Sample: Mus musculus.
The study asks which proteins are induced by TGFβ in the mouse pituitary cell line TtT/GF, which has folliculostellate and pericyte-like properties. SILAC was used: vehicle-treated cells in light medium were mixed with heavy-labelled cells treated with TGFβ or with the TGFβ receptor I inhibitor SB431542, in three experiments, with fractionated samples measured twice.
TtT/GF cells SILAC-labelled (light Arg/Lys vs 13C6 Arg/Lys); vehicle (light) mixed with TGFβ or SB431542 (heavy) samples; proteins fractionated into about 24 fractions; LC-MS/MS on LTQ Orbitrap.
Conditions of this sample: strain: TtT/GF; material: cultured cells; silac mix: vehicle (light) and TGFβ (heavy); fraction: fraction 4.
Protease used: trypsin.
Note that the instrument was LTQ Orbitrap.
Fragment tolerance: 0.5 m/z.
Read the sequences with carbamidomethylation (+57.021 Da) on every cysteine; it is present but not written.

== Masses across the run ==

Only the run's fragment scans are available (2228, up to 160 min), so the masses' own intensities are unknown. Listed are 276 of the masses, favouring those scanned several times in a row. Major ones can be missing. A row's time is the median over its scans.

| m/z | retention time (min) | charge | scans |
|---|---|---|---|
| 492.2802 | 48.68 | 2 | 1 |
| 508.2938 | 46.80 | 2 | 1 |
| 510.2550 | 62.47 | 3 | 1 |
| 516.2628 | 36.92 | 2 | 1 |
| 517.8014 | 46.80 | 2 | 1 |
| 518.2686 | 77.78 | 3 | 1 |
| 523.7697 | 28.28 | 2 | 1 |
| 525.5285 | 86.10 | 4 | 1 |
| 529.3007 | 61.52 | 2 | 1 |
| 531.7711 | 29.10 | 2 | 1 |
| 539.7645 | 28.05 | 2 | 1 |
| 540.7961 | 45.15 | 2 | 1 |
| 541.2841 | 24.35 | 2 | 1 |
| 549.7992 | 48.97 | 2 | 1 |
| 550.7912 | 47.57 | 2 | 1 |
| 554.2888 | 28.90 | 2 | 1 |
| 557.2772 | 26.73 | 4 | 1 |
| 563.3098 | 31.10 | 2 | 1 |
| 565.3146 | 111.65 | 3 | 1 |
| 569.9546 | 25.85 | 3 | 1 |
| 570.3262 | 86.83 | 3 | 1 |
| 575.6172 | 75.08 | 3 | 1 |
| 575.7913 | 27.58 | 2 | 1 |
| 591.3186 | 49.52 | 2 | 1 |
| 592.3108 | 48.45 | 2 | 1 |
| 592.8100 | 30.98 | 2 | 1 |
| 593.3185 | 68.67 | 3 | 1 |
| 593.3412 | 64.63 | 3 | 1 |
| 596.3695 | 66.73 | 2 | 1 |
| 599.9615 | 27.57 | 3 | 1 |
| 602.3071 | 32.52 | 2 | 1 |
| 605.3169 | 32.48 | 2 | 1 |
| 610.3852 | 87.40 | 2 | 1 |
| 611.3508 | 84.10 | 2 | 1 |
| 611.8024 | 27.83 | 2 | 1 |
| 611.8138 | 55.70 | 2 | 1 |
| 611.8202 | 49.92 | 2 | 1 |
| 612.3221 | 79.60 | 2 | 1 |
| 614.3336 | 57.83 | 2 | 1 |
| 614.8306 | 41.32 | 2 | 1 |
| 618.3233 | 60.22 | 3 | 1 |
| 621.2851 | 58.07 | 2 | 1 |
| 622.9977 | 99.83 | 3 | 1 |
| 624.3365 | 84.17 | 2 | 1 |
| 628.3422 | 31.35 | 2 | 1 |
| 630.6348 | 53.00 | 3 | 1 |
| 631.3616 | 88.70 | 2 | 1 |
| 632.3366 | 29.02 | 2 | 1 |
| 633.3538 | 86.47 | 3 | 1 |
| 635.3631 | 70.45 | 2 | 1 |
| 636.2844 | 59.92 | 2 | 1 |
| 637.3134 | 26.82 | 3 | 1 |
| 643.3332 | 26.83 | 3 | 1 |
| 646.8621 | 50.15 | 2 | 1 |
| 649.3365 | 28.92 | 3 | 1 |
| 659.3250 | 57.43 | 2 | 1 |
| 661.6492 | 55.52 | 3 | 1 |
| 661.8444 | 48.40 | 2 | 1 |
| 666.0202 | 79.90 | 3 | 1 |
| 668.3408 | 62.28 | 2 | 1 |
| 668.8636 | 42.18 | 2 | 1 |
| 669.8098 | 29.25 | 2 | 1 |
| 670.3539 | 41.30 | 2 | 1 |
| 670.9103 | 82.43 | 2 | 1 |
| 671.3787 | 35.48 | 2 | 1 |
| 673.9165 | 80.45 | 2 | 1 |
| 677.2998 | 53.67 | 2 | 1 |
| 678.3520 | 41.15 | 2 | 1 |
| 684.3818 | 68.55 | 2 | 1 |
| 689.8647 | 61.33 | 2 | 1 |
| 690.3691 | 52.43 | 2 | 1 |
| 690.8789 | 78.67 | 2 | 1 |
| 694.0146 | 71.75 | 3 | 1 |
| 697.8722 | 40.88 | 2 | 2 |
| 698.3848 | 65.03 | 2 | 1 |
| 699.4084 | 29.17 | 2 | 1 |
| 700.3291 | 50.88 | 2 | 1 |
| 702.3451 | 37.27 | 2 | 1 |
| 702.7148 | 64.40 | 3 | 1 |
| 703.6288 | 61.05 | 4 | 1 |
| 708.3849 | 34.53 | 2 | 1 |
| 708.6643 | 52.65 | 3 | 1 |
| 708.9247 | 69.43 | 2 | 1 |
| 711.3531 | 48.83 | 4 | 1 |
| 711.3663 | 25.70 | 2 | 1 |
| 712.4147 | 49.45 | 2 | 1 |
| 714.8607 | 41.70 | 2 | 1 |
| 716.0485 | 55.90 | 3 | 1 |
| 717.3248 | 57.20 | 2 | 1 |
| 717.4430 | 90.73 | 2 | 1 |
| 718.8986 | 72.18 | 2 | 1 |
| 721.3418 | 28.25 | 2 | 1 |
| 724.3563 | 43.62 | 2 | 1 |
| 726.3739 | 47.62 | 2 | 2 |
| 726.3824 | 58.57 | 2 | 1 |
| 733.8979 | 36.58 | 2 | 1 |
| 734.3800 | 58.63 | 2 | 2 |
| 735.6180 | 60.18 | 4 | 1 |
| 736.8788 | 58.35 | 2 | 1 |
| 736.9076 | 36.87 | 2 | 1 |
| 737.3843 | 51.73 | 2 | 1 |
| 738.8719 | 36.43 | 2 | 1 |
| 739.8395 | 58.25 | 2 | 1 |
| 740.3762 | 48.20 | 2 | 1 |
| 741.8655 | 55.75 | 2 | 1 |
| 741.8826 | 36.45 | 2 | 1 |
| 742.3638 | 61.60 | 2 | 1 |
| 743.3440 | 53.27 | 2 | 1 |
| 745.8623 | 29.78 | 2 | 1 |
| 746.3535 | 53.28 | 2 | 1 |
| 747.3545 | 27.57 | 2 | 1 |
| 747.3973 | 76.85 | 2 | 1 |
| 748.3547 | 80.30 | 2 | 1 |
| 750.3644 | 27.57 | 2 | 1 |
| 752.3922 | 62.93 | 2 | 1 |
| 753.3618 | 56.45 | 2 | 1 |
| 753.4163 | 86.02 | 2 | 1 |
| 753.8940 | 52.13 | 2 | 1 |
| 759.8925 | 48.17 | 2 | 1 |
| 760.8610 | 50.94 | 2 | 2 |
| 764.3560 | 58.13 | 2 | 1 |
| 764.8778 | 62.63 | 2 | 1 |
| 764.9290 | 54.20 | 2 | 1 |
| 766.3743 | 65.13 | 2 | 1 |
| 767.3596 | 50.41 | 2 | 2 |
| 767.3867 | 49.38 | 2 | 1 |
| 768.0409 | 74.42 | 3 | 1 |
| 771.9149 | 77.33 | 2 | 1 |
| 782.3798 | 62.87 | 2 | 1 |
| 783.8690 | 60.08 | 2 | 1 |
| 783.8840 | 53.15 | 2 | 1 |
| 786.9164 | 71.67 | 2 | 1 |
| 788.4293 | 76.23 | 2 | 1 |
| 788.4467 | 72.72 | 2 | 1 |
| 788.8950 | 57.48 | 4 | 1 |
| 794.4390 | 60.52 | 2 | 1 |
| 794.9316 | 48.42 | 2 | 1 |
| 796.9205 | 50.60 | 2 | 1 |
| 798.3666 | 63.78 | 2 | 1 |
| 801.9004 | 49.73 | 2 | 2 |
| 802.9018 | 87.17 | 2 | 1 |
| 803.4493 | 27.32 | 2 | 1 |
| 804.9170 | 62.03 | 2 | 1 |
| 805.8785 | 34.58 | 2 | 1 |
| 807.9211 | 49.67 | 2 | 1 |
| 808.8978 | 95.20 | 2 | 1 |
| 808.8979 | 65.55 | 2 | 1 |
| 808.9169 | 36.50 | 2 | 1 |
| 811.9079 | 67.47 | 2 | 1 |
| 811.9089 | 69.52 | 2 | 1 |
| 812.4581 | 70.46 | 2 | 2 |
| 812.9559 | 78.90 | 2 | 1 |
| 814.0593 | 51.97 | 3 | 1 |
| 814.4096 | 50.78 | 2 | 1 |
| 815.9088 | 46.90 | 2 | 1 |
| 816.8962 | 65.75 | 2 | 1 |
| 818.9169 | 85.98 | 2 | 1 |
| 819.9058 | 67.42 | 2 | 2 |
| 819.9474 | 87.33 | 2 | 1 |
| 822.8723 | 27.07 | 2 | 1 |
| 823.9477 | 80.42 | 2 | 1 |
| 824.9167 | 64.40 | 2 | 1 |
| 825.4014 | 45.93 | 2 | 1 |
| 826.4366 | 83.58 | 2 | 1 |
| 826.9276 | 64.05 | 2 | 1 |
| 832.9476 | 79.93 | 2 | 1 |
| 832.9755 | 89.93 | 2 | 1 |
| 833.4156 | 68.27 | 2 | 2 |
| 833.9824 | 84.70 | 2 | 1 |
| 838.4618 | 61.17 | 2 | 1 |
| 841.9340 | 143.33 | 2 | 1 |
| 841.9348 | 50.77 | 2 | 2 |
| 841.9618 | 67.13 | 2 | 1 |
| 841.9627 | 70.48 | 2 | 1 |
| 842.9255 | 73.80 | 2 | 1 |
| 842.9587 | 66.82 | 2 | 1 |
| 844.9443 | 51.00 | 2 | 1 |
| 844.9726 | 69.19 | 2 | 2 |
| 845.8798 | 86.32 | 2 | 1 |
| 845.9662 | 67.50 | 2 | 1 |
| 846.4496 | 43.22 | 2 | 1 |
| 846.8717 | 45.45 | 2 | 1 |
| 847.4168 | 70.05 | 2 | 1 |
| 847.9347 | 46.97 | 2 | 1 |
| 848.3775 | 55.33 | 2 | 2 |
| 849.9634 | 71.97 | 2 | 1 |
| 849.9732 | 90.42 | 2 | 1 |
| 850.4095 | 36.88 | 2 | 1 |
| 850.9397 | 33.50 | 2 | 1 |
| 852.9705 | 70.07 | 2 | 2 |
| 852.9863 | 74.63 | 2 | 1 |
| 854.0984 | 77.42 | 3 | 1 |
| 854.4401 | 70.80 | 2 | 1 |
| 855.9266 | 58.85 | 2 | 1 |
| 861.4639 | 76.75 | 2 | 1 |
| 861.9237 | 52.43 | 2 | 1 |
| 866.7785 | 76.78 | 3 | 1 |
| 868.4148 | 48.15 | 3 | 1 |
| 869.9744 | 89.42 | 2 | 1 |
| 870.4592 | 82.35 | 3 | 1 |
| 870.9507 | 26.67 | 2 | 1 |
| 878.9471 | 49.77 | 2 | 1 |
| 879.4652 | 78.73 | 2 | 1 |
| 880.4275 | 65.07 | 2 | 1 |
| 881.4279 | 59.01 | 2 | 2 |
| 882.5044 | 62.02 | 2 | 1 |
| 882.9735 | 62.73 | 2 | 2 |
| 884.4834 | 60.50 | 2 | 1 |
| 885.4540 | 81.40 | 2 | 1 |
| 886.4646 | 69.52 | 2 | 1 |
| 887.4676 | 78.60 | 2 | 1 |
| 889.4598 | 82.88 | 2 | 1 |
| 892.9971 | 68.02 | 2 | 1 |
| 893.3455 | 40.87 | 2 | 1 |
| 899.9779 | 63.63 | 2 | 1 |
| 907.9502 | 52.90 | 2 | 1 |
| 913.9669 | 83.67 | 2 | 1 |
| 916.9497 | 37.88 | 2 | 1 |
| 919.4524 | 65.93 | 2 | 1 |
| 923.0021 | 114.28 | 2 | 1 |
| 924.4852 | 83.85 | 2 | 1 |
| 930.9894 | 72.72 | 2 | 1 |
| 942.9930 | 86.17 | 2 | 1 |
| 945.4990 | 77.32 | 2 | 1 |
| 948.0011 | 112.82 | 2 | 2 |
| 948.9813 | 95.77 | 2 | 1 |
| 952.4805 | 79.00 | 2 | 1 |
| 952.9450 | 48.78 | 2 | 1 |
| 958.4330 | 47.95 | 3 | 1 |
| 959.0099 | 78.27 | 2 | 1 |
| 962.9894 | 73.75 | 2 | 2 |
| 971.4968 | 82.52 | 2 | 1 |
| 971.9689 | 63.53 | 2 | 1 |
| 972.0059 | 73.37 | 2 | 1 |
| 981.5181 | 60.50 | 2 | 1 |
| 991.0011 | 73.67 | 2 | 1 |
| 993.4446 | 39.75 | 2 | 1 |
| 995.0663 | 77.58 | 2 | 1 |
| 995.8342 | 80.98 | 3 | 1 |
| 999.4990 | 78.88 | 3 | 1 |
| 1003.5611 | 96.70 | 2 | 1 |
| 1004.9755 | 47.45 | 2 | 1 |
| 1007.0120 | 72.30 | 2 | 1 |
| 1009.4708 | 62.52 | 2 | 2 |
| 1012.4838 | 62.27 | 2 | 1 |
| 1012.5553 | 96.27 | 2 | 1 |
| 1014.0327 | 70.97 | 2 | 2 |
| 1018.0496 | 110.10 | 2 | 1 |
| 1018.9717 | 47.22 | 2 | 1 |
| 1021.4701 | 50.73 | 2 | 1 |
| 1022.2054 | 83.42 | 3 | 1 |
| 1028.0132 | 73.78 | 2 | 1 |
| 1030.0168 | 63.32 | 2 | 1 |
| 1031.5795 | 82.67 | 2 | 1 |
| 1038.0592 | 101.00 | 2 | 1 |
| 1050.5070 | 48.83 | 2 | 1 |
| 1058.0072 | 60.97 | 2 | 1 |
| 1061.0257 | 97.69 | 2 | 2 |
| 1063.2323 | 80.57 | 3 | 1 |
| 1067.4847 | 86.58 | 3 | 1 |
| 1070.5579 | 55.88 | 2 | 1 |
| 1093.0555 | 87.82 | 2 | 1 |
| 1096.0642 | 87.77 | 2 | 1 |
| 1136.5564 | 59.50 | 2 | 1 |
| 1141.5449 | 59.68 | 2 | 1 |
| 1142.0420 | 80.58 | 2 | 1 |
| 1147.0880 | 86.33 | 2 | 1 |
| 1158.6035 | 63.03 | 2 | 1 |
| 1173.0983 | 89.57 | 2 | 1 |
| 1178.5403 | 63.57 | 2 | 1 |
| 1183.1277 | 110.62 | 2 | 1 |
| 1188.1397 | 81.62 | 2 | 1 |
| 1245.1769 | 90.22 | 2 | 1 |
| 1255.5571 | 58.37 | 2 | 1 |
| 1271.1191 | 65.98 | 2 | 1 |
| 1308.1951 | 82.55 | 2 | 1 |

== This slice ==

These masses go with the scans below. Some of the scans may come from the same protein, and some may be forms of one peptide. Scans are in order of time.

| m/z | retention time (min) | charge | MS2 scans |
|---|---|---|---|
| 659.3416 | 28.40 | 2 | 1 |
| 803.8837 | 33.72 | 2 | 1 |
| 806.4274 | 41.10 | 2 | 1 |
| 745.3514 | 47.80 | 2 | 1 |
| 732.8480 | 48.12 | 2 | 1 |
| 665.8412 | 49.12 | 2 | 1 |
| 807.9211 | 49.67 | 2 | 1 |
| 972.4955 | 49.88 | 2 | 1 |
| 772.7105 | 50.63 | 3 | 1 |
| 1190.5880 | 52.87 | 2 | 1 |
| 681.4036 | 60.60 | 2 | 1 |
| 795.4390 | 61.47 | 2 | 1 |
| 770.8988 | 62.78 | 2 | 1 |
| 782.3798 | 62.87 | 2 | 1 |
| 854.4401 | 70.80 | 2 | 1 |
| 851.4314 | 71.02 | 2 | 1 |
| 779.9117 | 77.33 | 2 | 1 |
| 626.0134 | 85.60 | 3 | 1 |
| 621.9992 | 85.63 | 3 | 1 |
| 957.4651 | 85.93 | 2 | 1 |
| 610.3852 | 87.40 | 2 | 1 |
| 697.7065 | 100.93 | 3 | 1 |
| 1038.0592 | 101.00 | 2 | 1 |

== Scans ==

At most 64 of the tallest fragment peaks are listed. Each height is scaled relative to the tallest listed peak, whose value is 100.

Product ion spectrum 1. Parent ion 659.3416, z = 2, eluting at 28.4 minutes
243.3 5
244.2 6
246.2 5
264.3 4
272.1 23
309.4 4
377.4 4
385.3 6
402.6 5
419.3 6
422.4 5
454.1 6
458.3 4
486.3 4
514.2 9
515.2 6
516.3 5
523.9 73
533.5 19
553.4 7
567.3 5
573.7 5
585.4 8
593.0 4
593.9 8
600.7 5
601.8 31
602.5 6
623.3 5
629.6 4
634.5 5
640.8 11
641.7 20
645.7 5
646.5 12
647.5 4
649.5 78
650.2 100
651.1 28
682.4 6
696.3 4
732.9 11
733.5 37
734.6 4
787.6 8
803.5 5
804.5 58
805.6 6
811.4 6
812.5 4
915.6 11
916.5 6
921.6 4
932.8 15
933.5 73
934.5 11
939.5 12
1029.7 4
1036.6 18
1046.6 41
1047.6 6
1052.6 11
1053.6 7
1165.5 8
Fragment matches: y3 = 419.3, y4 = 533.5, y5 = 646.5, y6 = 733.5, y7 = 804.5, y8 = 933.5, y9 = 1046.6, y9++ = 523.9, y11++ = 601.8, b3 = 272.1, b4 = 385.3, b5 = 514.2, b6 = 585.4, b10 = 1036.6, b11 = 1165.5, y2-H2O = 264.3, y8-H2O = 915.6, b6-H2O = 567.3, a3 = 244.2, a5 = 486.3, precursor-H2O++ = 650.2, y5 isotope = 647.5, y6 isotope = 734.6, y7 isotope = 805.6, y8 isotope = 934.5, y9 isotope = 1047.6
Peptide: DGVIEASINHEK[+6.0201] (99%)
From: 26S proteasome non-ATPase regulatory subunit 3 (Psmd3, P14685)

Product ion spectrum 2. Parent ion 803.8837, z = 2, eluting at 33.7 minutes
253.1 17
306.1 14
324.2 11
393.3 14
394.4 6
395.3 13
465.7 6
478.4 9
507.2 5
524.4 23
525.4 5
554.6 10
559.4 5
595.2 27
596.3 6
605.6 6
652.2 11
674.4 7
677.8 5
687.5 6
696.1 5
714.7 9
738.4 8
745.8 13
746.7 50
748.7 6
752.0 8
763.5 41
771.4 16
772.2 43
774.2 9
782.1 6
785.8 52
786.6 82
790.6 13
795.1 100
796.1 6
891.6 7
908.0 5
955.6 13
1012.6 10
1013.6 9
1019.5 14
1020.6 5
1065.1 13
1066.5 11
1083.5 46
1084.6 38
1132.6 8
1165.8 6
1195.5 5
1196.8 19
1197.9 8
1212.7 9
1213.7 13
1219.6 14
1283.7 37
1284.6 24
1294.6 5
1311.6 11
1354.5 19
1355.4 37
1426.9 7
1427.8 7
Fragment matches: y3 = 395.3, y5 = 595.2, y8 = 955.6, y8++ = 478.4, y10 = 1196.8, y11 = 1283.7, y12 = 1354.5, y13++ = 746.7, b2 = 253.1, b3 = 324.2, b6 = 652.2, b9 = 1012.6, b11 = 1212.7, b12 = 1311.6, y7-H2O = 790.6, b3-H2O = 306.1, b4-H2O = 393.3, b11-NH3 = 1195.5, b12-NH3 = 1294.6, a7 = 771.4, y4 or b5 = 524.4, b10-NH3 or y9-NH3 = 1066.5, y9 or b10 = 1083.5, precursor-H2O++ = 795.1, y5 isotope = 596.3, y10 isotope = 1197.9, y11 isotope = 1284.6
Peptide: DHASIQM[+15.9949]NVAEVDR[+6.0201] (99%)
From: Small ribosomal subunit protein eS21 (Rps21, Q9CQR2)

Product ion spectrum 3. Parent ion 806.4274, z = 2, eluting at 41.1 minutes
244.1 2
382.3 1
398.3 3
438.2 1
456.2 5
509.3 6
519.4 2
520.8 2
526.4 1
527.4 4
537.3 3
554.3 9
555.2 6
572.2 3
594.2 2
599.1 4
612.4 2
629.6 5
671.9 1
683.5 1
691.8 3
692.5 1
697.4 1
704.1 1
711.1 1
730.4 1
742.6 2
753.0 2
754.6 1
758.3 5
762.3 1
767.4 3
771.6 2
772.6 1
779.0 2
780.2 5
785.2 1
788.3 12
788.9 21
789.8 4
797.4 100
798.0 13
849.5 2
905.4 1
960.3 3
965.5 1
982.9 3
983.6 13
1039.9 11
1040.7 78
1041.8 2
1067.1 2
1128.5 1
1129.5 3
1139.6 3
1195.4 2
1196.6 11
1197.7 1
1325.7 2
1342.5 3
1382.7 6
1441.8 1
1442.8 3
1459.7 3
Fragment matches: y5 = 629.6, y6 = 758.3, y8 = 983.6, y9 = 1040.7, y10 = 1139.6, y11 = 1196.6, y11++ = 599.1, y12 = 1325.7, y13 = 1382.7, y13++ = 691.8, b6 = 572.2, b14 = 1459.7, b4-H2O = 398.3, b5-NH3 = 456.2, b6-H2O = 554.3, b11-NH3 = 1129.5, b13-H2O = 1342.5, b14-NH3 = 1442.8, precursor-H2O++ = 797.4, y9 isotope = 1041.8, y11 isotope = 1197.7
Peptide: QTGEGVGPQEYTLVK[+6.0201] (90%)
From: Leucine--tRNA ligase, cytoplasmic (Lars1, Q8BMJ2)

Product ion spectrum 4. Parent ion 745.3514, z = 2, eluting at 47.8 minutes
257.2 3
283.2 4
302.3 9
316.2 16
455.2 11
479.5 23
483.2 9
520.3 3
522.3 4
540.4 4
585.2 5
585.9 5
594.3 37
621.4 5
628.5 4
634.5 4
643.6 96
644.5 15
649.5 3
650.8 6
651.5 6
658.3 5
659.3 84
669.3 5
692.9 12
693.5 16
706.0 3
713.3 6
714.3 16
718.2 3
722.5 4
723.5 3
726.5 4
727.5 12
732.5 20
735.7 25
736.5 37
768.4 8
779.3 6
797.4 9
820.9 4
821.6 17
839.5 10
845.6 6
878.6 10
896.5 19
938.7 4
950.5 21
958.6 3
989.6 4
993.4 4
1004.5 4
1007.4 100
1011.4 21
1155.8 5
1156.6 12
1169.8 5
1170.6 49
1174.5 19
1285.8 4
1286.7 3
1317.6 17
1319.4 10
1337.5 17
Fragment matches: y2 = 316.2, y3 = 479.5, y4 = 594.3, y5 = 693.5, y6 = 821.6, y7 = 950.5, y8 = 1007.4, y9 = 1170.6, y9++ = 585.9, y10 = 1317.6, y10++ = 659.3, b4 = 483.2, b6 = 669.3, b7 = 797.4, b8 = 896.5, b9 = 1011.4, b10 = 1174.5, b11 = 1337.5, y8-H2O = 989.6, b3-H2O = 302.3, b5-H2O = 522.3, b7-H2O = 779.3, b9-H2O = 993.4, b10-H2O = 1156.6, a4 = 455.2, precursor-H2O++ = 736.5
Peptide: ATFYGEQVDYYK[+6.0201] (99%)
From: Ras GTPase-activating-like protein IQGAP1 (Iqgap1, Q9JKF1)

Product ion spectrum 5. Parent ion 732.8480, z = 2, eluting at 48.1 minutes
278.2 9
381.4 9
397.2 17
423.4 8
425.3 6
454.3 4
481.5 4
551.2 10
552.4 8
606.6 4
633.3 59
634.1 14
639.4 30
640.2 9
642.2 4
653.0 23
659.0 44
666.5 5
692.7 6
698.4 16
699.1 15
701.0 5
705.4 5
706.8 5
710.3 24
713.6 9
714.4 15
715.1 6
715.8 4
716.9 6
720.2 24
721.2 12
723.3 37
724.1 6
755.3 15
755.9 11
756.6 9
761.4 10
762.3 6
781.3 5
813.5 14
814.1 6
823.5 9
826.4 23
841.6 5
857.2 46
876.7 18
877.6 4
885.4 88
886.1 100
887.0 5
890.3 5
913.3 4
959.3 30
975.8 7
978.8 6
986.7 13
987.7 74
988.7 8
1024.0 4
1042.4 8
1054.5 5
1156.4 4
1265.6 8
Fragment matches: y3 = 423.4, y5 = 639.4, y6 = 710.3, y7 = 823.5, y8 = 986.7, b5 = 642.2, b6 = 755.3, b7 = 826.4, b8 = 913.3, b9 = 1042.4, b10 = 1156.4, y5 isotope = 640.2
Peptide: MFAEYLASENQR[+6.0201] (99%)
From: Coatomer subunit epsilon (Cope, O89079)

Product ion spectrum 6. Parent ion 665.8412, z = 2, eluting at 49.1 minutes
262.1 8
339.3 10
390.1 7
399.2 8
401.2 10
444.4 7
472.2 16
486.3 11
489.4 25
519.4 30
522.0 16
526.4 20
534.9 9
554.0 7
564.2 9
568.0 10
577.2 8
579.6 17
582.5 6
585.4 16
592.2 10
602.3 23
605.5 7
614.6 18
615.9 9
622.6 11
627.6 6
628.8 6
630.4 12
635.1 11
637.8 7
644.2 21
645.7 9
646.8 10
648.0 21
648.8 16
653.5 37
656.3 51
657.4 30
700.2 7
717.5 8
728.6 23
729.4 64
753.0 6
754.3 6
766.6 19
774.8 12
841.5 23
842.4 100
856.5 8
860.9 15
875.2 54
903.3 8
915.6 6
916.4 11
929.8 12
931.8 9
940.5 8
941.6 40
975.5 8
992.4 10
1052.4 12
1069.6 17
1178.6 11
Fragment matches: y3 = 339.3, y4 = 486.3, y5 = 614.6, y6 = 729.4, y7 = 842.4, y8 = 941.6, y9 = 1069.6, b2 = 262.1, b3 = 390.1, b4 = 489.4, b5 = 602.3, b6 = 717.5, b8 = 992.4, b10 = 1178.6, b4-NH3 = 472.2, b5-NH3 = 585.4, b6-NH3 = 700.2, b8-NH3 = 975.5
Peptide: FNQVLDQFGEK[+6.0201] (99%)
From: 26S proteasome non-ATPase regulatory subunit 3 (Psmd3, P14685)

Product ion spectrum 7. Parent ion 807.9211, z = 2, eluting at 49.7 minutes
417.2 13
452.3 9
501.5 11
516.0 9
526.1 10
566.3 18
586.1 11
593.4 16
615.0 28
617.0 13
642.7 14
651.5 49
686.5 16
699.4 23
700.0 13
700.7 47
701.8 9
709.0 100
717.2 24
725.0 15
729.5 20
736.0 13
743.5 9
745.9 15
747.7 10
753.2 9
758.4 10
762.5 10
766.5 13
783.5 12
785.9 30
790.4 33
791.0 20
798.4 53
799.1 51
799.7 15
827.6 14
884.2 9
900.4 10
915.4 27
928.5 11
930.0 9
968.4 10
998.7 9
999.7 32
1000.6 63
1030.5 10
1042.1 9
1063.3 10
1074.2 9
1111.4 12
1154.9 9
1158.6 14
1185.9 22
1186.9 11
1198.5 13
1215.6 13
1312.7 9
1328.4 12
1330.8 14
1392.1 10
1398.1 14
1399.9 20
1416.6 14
Fragment matches: y6 = 700.7, y9 = 1000.6, y11++ = 651.5, y12 = 1416.6, y12++ = 709.0, y13++ = 758.4, b8 = 915.4, b10 = 1158.6, b11 = 1215.6, b12 = 1328.4, b11-NH3 = 1198.5, precursor-H2O++ = 799.1, y6 isotope = 701.8
Peptide: VVDDWANDGWGLK[+6.0201]K[+6.0201] (99%)
From: Calnexin (Canx, P35564)

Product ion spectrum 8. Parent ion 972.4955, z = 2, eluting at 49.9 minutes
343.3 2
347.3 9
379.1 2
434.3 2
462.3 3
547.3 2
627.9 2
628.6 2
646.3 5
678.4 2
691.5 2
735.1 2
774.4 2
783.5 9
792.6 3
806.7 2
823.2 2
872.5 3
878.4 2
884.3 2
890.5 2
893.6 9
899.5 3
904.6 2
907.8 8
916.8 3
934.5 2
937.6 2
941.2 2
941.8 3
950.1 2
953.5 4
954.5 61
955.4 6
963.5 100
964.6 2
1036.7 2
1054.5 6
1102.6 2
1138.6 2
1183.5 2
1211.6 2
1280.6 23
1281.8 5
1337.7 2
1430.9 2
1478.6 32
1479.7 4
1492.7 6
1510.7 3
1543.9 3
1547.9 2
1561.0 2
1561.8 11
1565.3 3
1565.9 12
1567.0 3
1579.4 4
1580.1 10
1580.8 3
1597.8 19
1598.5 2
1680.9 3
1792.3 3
Fragment matches: y3 = 347.3, y4 = 434.3, y5 = 547.3, y6 = 678.4, y8 = 953.5, y9 = 1054.5, y10 = 1183.5, y11 = 1280.6, y13 = 1478.6, y14 = 1565.9, y14++ = 783.5, y15 = 1680.9, y16++ = 907.8, b3 = 379.1, b8 = 890.5, b13 = 1510.7, b14 = 1597.8, y14-H2O++ = 774.4, b6-H2O = 646.3, b8-H2O = 872.5, b13-H2O = 1492.7, b14-NH3 = 1580.8, precursor-H2O++ = 963.5, y11 isotope = 1281.8, y13 isotope = 1479.7, y14 isotope = 1567.0
Peptide: EK[+6.0201]DSPTPETFQMLSPPK[+6.0201] (99%)
From: procollagen-lysine 5-dioxygenase (Plod2, E9Q718)

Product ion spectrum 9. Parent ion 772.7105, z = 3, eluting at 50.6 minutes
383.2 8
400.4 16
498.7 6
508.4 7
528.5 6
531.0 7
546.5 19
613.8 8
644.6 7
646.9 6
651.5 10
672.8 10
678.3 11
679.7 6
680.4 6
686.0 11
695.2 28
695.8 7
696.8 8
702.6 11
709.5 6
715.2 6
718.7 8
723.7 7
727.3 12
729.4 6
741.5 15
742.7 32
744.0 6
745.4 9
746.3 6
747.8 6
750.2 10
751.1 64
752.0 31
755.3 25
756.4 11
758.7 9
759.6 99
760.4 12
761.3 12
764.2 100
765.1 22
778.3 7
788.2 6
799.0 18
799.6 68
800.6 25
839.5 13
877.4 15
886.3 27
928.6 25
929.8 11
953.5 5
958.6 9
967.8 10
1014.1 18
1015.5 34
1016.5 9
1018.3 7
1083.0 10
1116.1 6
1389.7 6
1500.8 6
Fragment matches: y3 = 383.2, y4 = 546.5, y6 = 702.6, y7 = 799.6, y7++ = 400.4, y8 = 928.6, b12++ = 695.2, b13++ = 759.6, b16++ = 886.3, b17++ = 967.8, b18++ = 1018.3, b19++ = 1083.0, y4-H2O = 528.5, b12-H2O++ = 686.0, b14-H2O++ = 799.0, b17-H2O++ = 958.6, y7 isotope = 800.6, y8 isotope = 929.8
Peptide: VIHVVTSEMDNYEPGVYTEK[+6.0201] (90%)
From: Catenin alpha-1 (Ctnna1, P26231)

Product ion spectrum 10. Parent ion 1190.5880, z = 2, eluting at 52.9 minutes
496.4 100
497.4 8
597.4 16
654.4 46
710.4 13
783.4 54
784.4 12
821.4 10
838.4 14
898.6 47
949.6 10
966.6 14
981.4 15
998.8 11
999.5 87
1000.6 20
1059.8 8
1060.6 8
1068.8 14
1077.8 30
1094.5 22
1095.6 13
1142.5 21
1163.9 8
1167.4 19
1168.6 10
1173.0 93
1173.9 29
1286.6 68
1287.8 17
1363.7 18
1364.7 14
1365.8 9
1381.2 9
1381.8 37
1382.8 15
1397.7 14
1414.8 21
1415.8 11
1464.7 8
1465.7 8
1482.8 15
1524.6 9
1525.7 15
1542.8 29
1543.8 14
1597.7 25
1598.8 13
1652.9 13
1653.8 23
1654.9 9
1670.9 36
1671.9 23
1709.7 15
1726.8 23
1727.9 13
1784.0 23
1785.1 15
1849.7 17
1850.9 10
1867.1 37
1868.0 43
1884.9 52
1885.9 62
Fragment matches: y4 = 496.4, y6 = 654.4, y7 = 783.4, y8 = 898.6, y9 = 999.5, y11 = 1286.6, y12 = 1414.8, y13 = 1542.8, y14 = 1670.9, b6 = 710.4, b7 = 838.4, b8 = 966.6, b9 = 1094.5, b11 = 1381.8, b12 = 1482.8, b13 = 1597.7, b14 = 1726.8, b16 = 1884.9, y9-H2O = 981.4, y12-NH3 = 1397.7, y13-NH3 = 1525.7, y14-H2O = 1652.9, y14-NH3 = 1653.8, b7-NH3 = 821.4, b8-NH3 = 949.6, b11-H2O = 1363.7, b14-NH3 = 1709.7, b16-H2O = 1867.1, b5 or y5 = 597.4, y18++ or b9-NH3 = 1077.8, y15 or b15 = 1784.0, y4 isotope = 497.4, y7 isotope = 784.4, y9 isotope = 1000.6, b9 isotope = 1095.6, y11 isotope = 1287.8, b11-H2O isotope = 1364.7, b11 isotope = 1382.8, y12 isotope = 1415.8, y13 isotope = 1543.8, b13 isotope = 1598.8, y14-NH3 isotope = 1654.9, y14 isotope = 1671.9, b14 isotope = 1727.9, b16-H2O isotope = 1868.0, b16 isotope = 1885.9
Peptide: LLQNQIQQQTWTDEGTPSMR[+6.0201] (99%)
From: Leucyl-cystinyl aminopeptidase (Lnpep, Q8C129)

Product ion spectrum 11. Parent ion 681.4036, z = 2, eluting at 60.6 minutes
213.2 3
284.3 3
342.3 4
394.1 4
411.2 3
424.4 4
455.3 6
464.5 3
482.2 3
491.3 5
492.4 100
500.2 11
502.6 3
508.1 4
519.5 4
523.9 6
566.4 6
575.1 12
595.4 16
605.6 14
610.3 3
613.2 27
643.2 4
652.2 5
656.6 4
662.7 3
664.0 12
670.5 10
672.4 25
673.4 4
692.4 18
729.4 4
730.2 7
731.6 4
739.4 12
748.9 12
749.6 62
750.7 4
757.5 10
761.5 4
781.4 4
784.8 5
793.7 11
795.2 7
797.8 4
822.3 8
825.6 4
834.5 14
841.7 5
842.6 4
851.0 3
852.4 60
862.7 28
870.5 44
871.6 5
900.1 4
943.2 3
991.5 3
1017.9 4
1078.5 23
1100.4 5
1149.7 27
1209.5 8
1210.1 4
Fragment matches: y4 = 492.4, y5 = 605.6, y6 = 692.4, y7 = 749.6, y8 = 862.7, y9 = 991.5, y10 = 1078.5, y11 = 1149.7, b2 = 213.2, b3 = 284.3, b5 = 500.2, b6 = 613.2, b7 = 670.5, b8 = 757.5, b9 = 870.5, b12 = 1209.5, b5-H2O = 482.2, b6-H2O = 595.4, b8-H2O = 739.4, b9-H2O = 852.4, a8 = 729.4, precursor-H2O++ = 672.4, y7 isotope = 750.7, b9 isotope = 871.6
Peptide: VIASELGSLPELK[+6.0201] (99%)
From: Leucine--tRNA ligase, cytoplasmic (Lars1, Q8BMJ2)

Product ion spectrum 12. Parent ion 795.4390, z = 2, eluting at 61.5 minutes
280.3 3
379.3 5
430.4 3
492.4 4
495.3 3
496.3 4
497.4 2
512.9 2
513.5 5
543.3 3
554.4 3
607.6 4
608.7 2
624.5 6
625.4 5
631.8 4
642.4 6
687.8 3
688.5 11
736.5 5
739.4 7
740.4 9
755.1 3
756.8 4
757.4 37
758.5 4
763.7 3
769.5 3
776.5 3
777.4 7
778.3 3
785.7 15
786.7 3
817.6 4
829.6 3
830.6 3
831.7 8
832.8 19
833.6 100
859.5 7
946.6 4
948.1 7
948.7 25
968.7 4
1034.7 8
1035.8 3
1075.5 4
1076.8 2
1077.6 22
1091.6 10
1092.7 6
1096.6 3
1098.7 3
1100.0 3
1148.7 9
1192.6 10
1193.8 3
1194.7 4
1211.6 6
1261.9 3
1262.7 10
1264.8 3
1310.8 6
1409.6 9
Fragment matches: y2 = 280.3, y3 = 379.3, y4 = 492.4, y6 = 736.5, y7 = 833.6, y8 = 948.7, y9 = 1077.6, y10 = 1148.7, y11 = 1262.7, y11++ = 631.8, y12++ = 688.5, b5 = 513.5, b6 = 642.4, b7 = 757.4, b10 = 1098.7, b11 = 1211.6, b12 = 1310.8, b13 = 1409.6, b5-H2O = 495.3, b5-NH3 = 496.3, b6-H2O = 624.5, b7-H2O = 739.4, b7-NH3 = 740.4, b11-NH3 = 1194.7, b7 isotope = 758.5
Peptide: TLINAEDPPM[+15.9949]IVVR[+6.0201] (90%); or TLINAEDPP[+15.9949]MIVVR[+6.0201] (5%)
From: Ras GTPase-activating-like protein IQGAP1 (Iqgap1, Q9JKF1)

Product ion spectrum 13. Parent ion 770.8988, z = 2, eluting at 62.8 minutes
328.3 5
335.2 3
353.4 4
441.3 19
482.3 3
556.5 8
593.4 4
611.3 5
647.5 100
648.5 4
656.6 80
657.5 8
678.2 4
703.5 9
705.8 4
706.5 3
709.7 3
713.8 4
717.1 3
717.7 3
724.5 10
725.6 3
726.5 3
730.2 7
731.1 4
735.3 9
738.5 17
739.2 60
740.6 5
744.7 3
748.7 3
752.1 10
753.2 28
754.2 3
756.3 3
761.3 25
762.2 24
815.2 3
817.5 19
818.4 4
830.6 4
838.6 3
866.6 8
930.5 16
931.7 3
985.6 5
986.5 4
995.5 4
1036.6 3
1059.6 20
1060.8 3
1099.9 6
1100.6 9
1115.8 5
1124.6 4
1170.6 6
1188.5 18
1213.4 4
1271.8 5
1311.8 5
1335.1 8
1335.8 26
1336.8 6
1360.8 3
Fragment matches: y2 = 328.3, y3 = 441.3, y4 = 556.5, y5 = 703.5, y6 = 817.5, y7 = 930.5, y8 = 1059.6, y9 = 1188.5, y10 = 1335.8, y11++ = 735.3, b3 = 353.4, b4 = 482.3, b5 = 611.3, b6 = 724.5, b7 = 838.6, b8 = 985.6, b9 = 1100.6, b11 = 1360.8, y9-H2O = 1170.6, b3-H2O = 335.2, b5-H2O = 593.4, b6 isotope = 725.6, y6 isotope = 818.4, y7 isotope = 931.7, b8 isotope = 986.5, y8 isotope = 1060.8, y10 isotope = 1336.8
Peptide: AK[+6.0201]FEELNM[+15.9949]DLFR[+6.0201] (99%)
From: Endoplasmic reticulum chaperone BiP (Hspa5, P20029)

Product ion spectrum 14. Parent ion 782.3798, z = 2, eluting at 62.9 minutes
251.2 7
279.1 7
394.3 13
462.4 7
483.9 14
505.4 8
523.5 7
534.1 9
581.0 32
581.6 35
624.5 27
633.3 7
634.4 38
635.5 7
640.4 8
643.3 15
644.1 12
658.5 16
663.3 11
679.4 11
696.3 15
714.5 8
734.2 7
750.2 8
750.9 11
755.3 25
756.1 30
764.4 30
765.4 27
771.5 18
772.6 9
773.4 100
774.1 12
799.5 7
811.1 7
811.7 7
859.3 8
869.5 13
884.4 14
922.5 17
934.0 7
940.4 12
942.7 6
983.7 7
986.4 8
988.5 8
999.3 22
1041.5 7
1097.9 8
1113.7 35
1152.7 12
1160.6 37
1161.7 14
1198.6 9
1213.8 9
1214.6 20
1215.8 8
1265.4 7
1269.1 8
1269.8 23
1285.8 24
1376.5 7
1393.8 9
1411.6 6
Fragment matches: y3 = 394.3, y4 = 523.5, y5 = 624.5, y6 = 771.5, y7 = 884.4, y9 = 1113.7, y10 = 1214.6, y11 = 1285.8, y11++ = 643.3, b2 = 279.1, b8 = 940.4, b9 = 1041.5, b12 = 1411.6, y4-H2O = 505.4, y11-H2O++ = 634.4, b6-NH3 = 663.3, b8-H2O = 922.5, b11-H2O = 1265.4, b12-H2O = 1393.8, a2 = 251.2, precursor-H2O++ = 773.4, y6 isotope = 772.6, y10 isotope = 1215.8
Peptide: FMATNDLM[+15.9949]TELQK[+6.0201] (98%)
From: Cullin-associated NEDD8-dissociated protein 1 (Cand1, Q6ZQ38)

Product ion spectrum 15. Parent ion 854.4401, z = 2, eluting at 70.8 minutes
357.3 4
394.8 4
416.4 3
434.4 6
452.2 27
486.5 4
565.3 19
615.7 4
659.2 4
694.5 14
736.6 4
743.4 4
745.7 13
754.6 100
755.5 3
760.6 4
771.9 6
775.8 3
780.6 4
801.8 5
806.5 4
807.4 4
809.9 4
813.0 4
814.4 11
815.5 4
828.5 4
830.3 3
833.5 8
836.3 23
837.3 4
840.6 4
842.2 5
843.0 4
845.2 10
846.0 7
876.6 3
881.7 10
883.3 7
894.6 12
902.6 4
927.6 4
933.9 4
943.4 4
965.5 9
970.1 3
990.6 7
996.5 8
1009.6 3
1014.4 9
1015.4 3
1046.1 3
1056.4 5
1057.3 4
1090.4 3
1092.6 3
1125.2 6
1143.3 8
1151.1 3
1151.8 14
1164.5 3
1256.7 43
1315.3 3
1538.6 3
Fragment matches: y4 = 452.2, y5 = 565.3, y6 = 694.5, y7 = 807.4, y8 = 894.6, y9 = 965.5, y10 = 1151.8, y13++ = 754.6, b6 = 743.4, b7 = 814.4, b9 = 1014.4, b11 = 1256.7, y4-H2O = 434.4, y8-H2O = 876.6, y13-H2O++ = 745.7, b8-H2O = 883.3, b9-H2O = 996.5, b14-NH3 = 1538.6, precursor-H2O++ = 845.2, b7 isotope = 815.5, b9 isotope = 1015.4
Peptide: AEPMQWASLELPTTK[+6.0201] (99%)
From: Cysteine and histidine-rich domain-containing protein 1 (Chordc1, Q9D1P4)

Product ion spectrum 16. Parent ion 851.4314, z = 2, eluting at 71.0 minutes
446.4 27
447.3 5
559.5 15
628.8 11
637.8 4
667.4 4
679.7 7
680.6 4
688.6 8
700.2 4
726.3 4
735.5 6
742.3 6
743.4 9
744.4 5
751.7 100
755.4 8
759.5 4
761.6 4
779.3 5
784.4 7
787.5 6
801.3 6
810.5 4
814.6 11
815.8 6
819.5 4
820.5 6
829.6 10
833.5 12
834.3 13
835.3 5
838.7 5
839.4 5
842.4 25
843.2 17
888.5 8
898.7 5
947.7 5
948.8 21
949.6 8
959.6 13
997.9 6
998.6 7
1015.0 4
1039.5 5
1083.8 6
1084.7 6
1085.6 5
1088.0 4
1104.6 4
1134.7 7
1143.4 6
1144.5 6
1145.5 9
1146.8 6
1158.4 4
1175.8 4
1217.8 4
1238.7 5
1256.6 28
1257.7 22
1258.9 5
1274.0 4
Relative to scan 15, this peptide measures about 6.02 Da lighter. Recurring here: that scan's b6, b7 and b11. Moved by the same mass: that scan's y4 to 446.4, y5 to 559.5, y6 to 688.6, y8 to 888.5, y9 to 959.6.
Fragment matches: y4 = 446.4, y5 = 559.5, y6 = 688.6, y8 = 888.5, y9 = 959.6, y10 = 1145.5, y13++ = 751.7, b6 = 743.4, b7 = 814.6, b11 = 1256.6, y7-NH3 = 784.4, b6-NH3 = 726.3, b11-H2O = 1238.7, precursor-H2O++ = 842.4, y4 isotope = 447.3, b6 isotope = 744.4, b11 isotope = 1257.7
Peptide: AEPMQWASLELPTTK (99%)
From: Cysteine and histidine-rich domain-containing protein 1 (Chordc1, Q9D1P4)

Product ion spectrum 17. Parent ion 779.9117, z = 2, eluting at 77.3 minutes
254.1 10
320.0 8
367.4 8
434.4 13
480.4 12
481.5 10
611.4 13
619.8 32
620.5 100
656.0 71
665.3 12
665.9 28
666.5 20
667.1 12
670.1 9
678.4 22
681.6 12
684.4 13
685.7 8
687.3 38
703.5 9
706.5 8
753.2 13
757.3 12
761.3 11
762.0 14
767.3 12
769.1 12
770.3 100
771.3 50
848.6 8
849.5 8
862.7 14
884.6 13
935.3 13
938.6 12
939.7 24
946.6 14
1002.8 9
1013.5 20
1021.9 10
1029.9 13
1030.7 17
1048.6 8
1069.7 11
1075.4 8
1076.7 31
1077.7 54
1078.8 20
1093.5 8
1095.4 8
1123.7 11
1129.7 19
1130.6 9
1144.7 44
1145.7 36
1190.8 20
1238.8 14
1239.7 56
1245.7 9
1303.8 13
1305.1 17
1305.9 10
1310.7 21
Fragment matches: y2 = 254.1, y3 = 367.4, y6 = 684.4, y8 = 884.6, y9 = 1013.5, y11 = 1239.7, y11++ = 620.5, y12 = 1310.7, y12++ = 656.0, b3 = 320.0, b9 = 946.6, b10 = 1093.5, y6-H2O = 666.5, b10-H2O = 1075.4
Peptide: TFAPEEISAM[+15.9949]VLTK[+6.0201] (99%)
From: Endoplasmic reticulum chaperone BiP (Hspa5, P20029)

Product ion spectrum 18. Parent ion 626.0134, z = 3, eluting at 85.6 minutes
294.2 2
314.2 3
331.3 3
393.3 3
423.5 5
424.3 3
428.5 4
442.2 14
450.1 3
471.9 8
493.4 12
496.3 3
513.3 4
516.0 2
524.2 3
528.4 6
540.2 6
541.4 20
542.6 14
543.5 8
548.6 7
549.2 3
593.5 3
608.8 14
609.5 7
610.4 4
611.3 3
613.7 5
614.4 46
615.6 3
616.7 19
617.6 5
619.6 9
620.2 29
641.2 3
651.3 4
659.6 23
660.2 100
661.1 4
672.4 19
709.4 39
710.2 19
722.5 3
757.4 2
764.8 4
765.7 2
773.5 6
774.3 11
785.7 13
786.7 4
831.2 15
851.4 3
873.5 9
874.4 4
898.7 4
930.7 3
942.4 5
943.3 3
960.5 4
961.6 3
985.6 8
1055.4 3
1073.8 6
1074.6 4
Fragment matches: y3 = 428.5, y5 = 672.4, y6 = 785.7, y7 = 898.7, y8 = 985.6, y8++ = 493.4, y10++ = 616.7, y11++ = 660.2, y12++ = 709.4, y14++ = 831.2, b3 = 331.3, b4-NH3 = 442.2, b5-NH3 = 541.4, b7-H2O = 774.3, b8-H2O = 873.5, precursor-H2O+++ = 620.2, y6 isotope = 786.7, b8-H2O isotope = 874.4
Peptide: QSDQVSFVSLIEDLK[+6.0201]R[+6.0201] (99%)
From: Kinectin (Ktn1, Q61595)

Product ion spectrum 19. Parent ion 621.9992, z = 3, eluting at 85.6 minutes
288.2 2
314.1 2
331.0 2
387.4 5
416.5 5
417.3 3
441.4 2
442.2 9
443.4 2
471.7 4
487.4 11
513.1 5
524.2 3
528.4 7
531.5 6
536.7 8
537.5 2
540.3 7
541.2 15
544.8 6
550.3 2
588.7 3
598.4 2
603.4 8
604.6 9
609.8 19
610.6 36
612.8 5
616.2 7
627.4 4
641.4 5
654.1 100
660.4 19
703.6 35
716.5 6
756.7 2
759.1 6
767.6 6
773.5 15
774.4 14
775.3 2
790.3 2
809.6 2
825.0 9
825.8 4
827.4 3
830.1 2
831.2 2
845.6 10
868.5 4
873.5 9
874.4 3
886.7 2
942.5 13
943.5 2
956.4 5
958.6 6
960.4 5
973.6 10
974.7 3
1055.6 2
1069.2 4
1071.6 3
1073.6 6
Relative to scan 18, the neutral mass is about 12.04 Da lighter. Shifted by that mass, divided by the ion's charge: scan 18's y3 to 416.5, y5 to 660.4, y6 to 773.5, y8 to 973.6, y8++ to 487.4.
Fragment matches: y3 = 416.5, y4 = 531.5, y5 = 660.4, y6 = 773.5, y8 = 973.6, y8++ = 487.4, y9++ = 536.7, y10++ = 610.6, y11++ = 654.1, y12++ = 703.6, y13++ = 767.6, y14++ = 825.0, b15++ = 845.6, b4-NH3 = 442.2, b5-H2O = 540.3, b5-NH3 = 541.2, b6-H2O = 627.4, b8-H2O = 873.5, b8-H2O isotope = 874.4, y8 isotope = 974.7
Peptide: QSDQVSFVSLIEDLKR (99%)
From: Kinectin (Ktn1, Q61595)

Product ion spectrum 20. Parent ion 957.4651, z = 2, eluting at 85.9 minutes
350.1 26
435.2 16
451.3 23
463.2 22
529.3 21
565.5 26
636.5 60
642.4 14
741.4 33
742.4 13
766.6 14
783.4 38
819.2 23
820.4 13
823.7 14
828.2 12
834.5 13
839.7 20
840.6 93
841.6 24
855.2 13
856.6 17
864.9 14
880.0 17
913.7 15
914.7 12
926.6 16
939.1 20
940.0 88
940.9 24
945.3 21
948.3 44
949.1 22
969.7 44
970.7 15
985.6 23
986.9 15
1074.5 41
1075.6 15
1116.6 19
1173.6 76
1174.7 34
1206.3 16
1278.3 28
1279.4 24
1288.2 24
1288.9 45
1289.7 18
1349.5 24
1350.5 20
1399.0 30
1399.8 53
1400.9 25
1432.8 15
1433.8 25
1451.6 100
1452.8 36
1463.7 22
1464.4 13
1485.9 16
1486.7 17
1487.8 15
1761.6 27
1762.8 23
Fragment matches: y4 = 451.3, y5 = 565.5, y6 = 636.5, y7 = 783.4, y8 = 840.6, y9 = 969.7, y10 = 1116.6, y11 = 1173.6, y12 = 1288.9, y13 = 1451.6, b3 = 350.1, b4 = 463.2, b6 = 741.4, b8 = 945.3, b9 = 1074.5, b12 = 1349.5, b13 = 1463.7, b16 = 1761.6, a4 = 435.2, precursor-H2O++ = 948.3, b6 isotope = 742.4, y8 isotope = 841.6, y9 isotope = 970.7, b9 isotope = 1075.6, y11 isotope = 1174.7, b12 isotope = 1350.5, y13 isotope = 1452.8, b16 isotope = 1762.8
Peptide: MFAIYDGFEGFANGQIK[+6.0201] (99%)
From: ATP-dependent 6-phosphofructokinase, platelet type (Pfkp, Q9WUA3)

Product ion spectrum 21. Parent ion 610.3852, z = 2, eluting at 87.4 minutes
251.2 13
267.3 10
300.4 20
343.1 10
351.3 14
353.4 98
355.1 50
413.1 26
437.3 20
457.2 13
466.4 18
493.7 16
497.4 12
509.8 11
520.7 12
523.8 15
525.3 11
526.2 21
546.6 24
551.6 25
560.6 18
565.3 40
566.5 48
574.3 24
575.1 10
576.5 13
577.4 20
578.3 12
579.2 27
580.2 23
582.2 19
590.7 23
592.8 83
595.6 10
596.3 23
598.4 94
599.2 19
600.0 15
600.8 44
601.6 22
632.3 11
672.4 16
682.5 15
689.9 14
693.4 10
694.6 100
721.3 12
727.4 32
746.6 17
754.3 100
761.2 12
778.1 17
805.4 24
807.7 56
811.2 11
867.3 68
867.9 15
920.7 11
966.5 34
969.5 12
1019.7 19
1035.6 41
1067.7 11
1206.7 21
Fragment matches: y3 = 353.4, y4 = 466.4, y5 = 565.3, y6 = 694.6, y7 = 807.7, y8 = 920.7, y9 = 1035.6, b4 = 413.1, b5 = 526.2, b7 = 754.3, b8 = 867.3, b9 = 966.5, b10 = 1067.7
Peptide: ALDLIEVLVTK[+6.0201] (99%)
From: Myb-binding protein 1A (Mybbp1a, Q7TPV4)

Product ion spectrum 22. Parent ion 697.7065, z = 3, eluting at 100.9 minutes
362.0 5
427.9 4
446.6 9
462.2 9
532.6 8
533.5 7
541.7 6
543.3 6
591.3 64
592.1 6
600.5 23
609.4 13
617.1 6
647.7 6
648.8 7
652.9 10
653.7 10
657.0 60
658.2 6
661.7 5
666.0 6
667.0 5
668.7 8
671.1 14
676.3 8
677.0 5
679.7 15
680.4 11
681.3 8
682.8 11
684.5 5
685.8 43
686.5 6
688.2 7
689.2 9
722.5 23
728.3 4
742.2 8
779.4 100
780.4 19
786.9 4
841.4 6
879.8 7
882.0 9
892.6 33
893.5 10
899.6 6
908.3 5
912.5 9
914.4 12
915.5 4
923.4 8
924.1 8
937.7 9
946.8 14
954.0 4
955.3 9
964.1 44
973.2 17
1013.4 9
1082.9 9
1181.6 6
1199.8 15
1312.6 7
Fragment matches: y4 = 462.2, y5 = 609.4, y6 = 722.5, y7 = 779.4, y8 = 892.6, y16++ = 882.0, y17++ = 946.8, b5 = 543.3, b8 = 912.5, b9 = 1013.4, b11 = 1199.8, b11++ = 600.5, b12 = 1312.6, b12++ = 657.0, b13++ = 685.8, b14++ = 742.2, b17++ = 923.4, b18++ = 973.2, y17-H2O++ = 937.7, b11-H2O = 1181.6, b18-H2O++ = 964.1, b11-H2O++ or y5-H2O = 591.3, y7 isotope = 780.4, y8 isotope = 893.5
Peptide: AQETLQQLTSVLGLM[+15.9949]ESVK (99%)
From: Perilipin-3 (Plin3, Q9DBG5)

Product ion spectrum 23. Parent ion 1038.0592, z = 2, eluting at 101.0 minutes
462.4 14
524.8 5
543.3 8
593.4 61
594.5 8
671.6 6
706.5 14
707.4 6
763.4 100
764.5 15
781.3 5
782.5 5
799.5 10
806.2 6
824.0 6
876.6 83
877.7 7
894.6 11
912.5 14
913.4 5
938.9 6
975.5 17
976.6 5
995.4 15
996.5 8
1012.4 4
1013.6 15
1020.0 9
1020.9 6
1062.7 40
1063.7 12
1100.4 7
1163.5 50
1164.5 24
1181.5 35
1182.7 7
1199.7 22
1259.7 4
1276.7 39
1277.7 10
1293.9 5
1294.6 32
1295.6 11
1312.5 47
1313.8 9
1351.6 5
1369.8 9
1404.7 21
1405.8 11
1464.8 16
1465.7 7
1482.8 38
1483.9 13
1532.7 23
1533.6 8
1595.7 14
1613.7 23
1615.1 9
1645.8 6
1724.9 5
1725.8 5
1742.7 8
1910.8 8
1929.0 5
Compared with scan 22, this peptide measures about 15.99 Da lighter. Shared peaks include that scan's b5, b8, b9, b11, b12 and y4. Moved by the same mass: that scan's y5 to 593.4, y6 to 706.5, y7 to 763.4, y8 to 876.6.
Fragment matches: y4 = 462.4, y5 = 593.4, y6 = 706.5, y7 = 763.4, y8 = 876.6, y9 = 975.5, y10 = 1062.7, y11 = 1163.5, y12 = 1276.7, y13 = 1404.7, y14 = 1532.7, y15 = 1645.8, b5 = 543.3, b6 = 671.6, b7 = 799.5, b8 = 912.5, b9 = 1013.6, b10 = 1100.4, b11 = 1199.7, b12 = 1312.5, b13 = 1369.8, b14 = 1482.8, b15 = 1613.7, b16 = 1742.7, b18 = 1929.0, y12-NH3 = 1259.7, b7-H2O = 781.3, b7-NH3 = 782.5, b8-H2O = 894.6, b9-H2O = 995.4, b11-H2O = 1181.5, b12-H2O = 1294.6, b13-H2O = 1351.6, b14-H2O = 1464.8, b15-H2O = 1595.7, b16-H2O = 1724.9, b18-H2O = 1910.8, y5 isotope = 594.5, y6 isotope = 707.4, y7 isotope = 764.5, y8 isotope = 877.7, b8 isotope = 913.4, y9 isotope = 976.6, y10 isotope = 1063.7, y11 isotope = 1164.5, y12 isotope = 1277.7, b12-H2O isotope = 1295.6, y13 isotope = 1405.8, b14 isotope = 1483.9, y14 isotope = 1533.6
Peptide: AQETLQQLTSVLGLMESVK (99%)
From: Perilipin-3 (Plin3, Q9DBG5)

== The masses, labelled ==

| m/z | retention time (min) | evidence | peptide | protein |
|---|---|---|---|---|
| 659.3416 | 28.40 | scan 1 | DGVIEASINHEK[+6.0201] | Psmd3 |
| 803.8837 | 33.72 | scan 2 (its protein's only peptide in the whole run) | DHASIQM[+15.9949]NVAEVDR[+6.0201] | Rps21 (rests on one peptide) |
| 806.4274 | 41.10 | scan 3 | QTGEGVGPQEYTLVK[+6.0201] | Lars1 |
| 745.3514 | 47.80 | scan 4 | ATFYGEQVDYYK[+6.0201] | Iqgap1 |
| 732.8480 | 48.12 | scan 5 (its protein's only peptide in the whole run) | MFAEYLASENQR[+6.0201] | Cope (rests on one peptide) |
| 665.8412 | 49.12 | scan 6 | FNQVLDQFGEK[+6.0201] | Psmd3 |
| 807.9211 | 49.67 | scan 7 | VVDDWANDGWGLK[+6.0201]K[+6.0201] | Canx |
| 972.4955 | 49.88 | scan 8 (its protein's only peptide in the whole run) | EK[+6.0201]DSPTPETFQMLSPPK[+6.0201] | Plod2 (rests on one peptide) |
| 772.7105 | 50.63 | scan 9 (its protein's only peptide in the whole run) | VIHVVTSEMDNYEPGVYTEK[+6.0201] | Ctnna1 (rests on one peptide) |
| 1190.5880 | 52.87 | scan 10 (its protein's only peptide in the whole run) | LLQNQIQQQTWTDEGTPSMR[+6.0201] | Lnpep (rests on one peptide) |
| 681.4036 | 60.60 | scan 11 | VIASELGSLPELK[+6.0201] | Lars1 |
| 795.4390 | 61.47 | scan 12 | TLINAEDPPM[+15.9949]IVVR[+6.0201] (site uncertain) | Iqgap1 |
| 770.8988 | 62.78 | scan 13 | AK[+6.0201]FEELNM[+15.9949]DLFR[+6.0201] | Hspa5 |
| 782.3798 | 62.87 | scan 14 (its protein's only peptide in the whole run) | FMATNDLM[+15.9949]TELQK[+6.0201] | Cand1 (rests on one peptide) |
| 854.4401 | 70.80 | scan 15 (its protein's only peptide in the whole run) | AEPMQWASLELPTTK[+6.0201] | Chordc1 (rests on one peptide) |
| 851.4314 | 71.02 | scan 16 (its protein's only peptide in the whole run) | AEPMQWASLELPTTK | Chordc1 (rests on one peptide) |
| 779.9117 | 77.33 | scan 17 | TFAPEEISAM[+15.9949]VLTK[+6.0201] | Hspa5 |
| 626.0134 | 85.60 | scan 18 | QSDQVSFVSLIEDLK[+6.0201]R[+6.0201] | Ktn1 |
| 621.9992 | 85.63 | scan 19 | QSDQVSFVSLIEDLKR | Ktn1 |
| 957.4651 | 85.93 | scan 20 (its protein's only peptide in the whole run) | MFAIYDGFEGFANGQIK[+6.0201] | Pfkp (rests on one peptide) |
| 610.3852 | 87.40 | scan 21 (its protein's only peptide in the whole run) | ALDLIEVLVTK[+6.0201] | Mybbp1a (rests on one peptide) |
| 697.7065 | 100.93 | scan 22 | AQETLQQLTSVLGLM[+15.9949]ESVK | Plin3 |
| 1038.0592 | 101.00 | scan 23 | AQETLQQLTSVLGLMESVK | Plin3 |

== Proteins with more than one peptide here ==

- Scans 1 and 6: 2 peptides of 26S proteasome non-ATPase regulatory subunit 3 (Psmd3, P14685). These scans cover residues 371-381 and 440-451 of its 530 residues.
- Scans 3 and 11: 2 peptides of Leucine--tRNA ligase, cytoplasmic (Lars1, Q8BMJ2). These scans cover residues 256-270 and 973-985 of its 1178 residues.
- Scans 4 and 12: 2 peptides of Ras GTPase-activating-like protein IQGAP1 (Iqgap1, Q9JKF1). These scans cover residues 857-870 and 1517-1528 of its 1657 residues.
- Scans 13 and 17: 2 peptides of Endoplasmic reticulum chaperone BiP (Hspa5, P20029). These scans cover residues 140-153 and 326-337 of its 655 residues.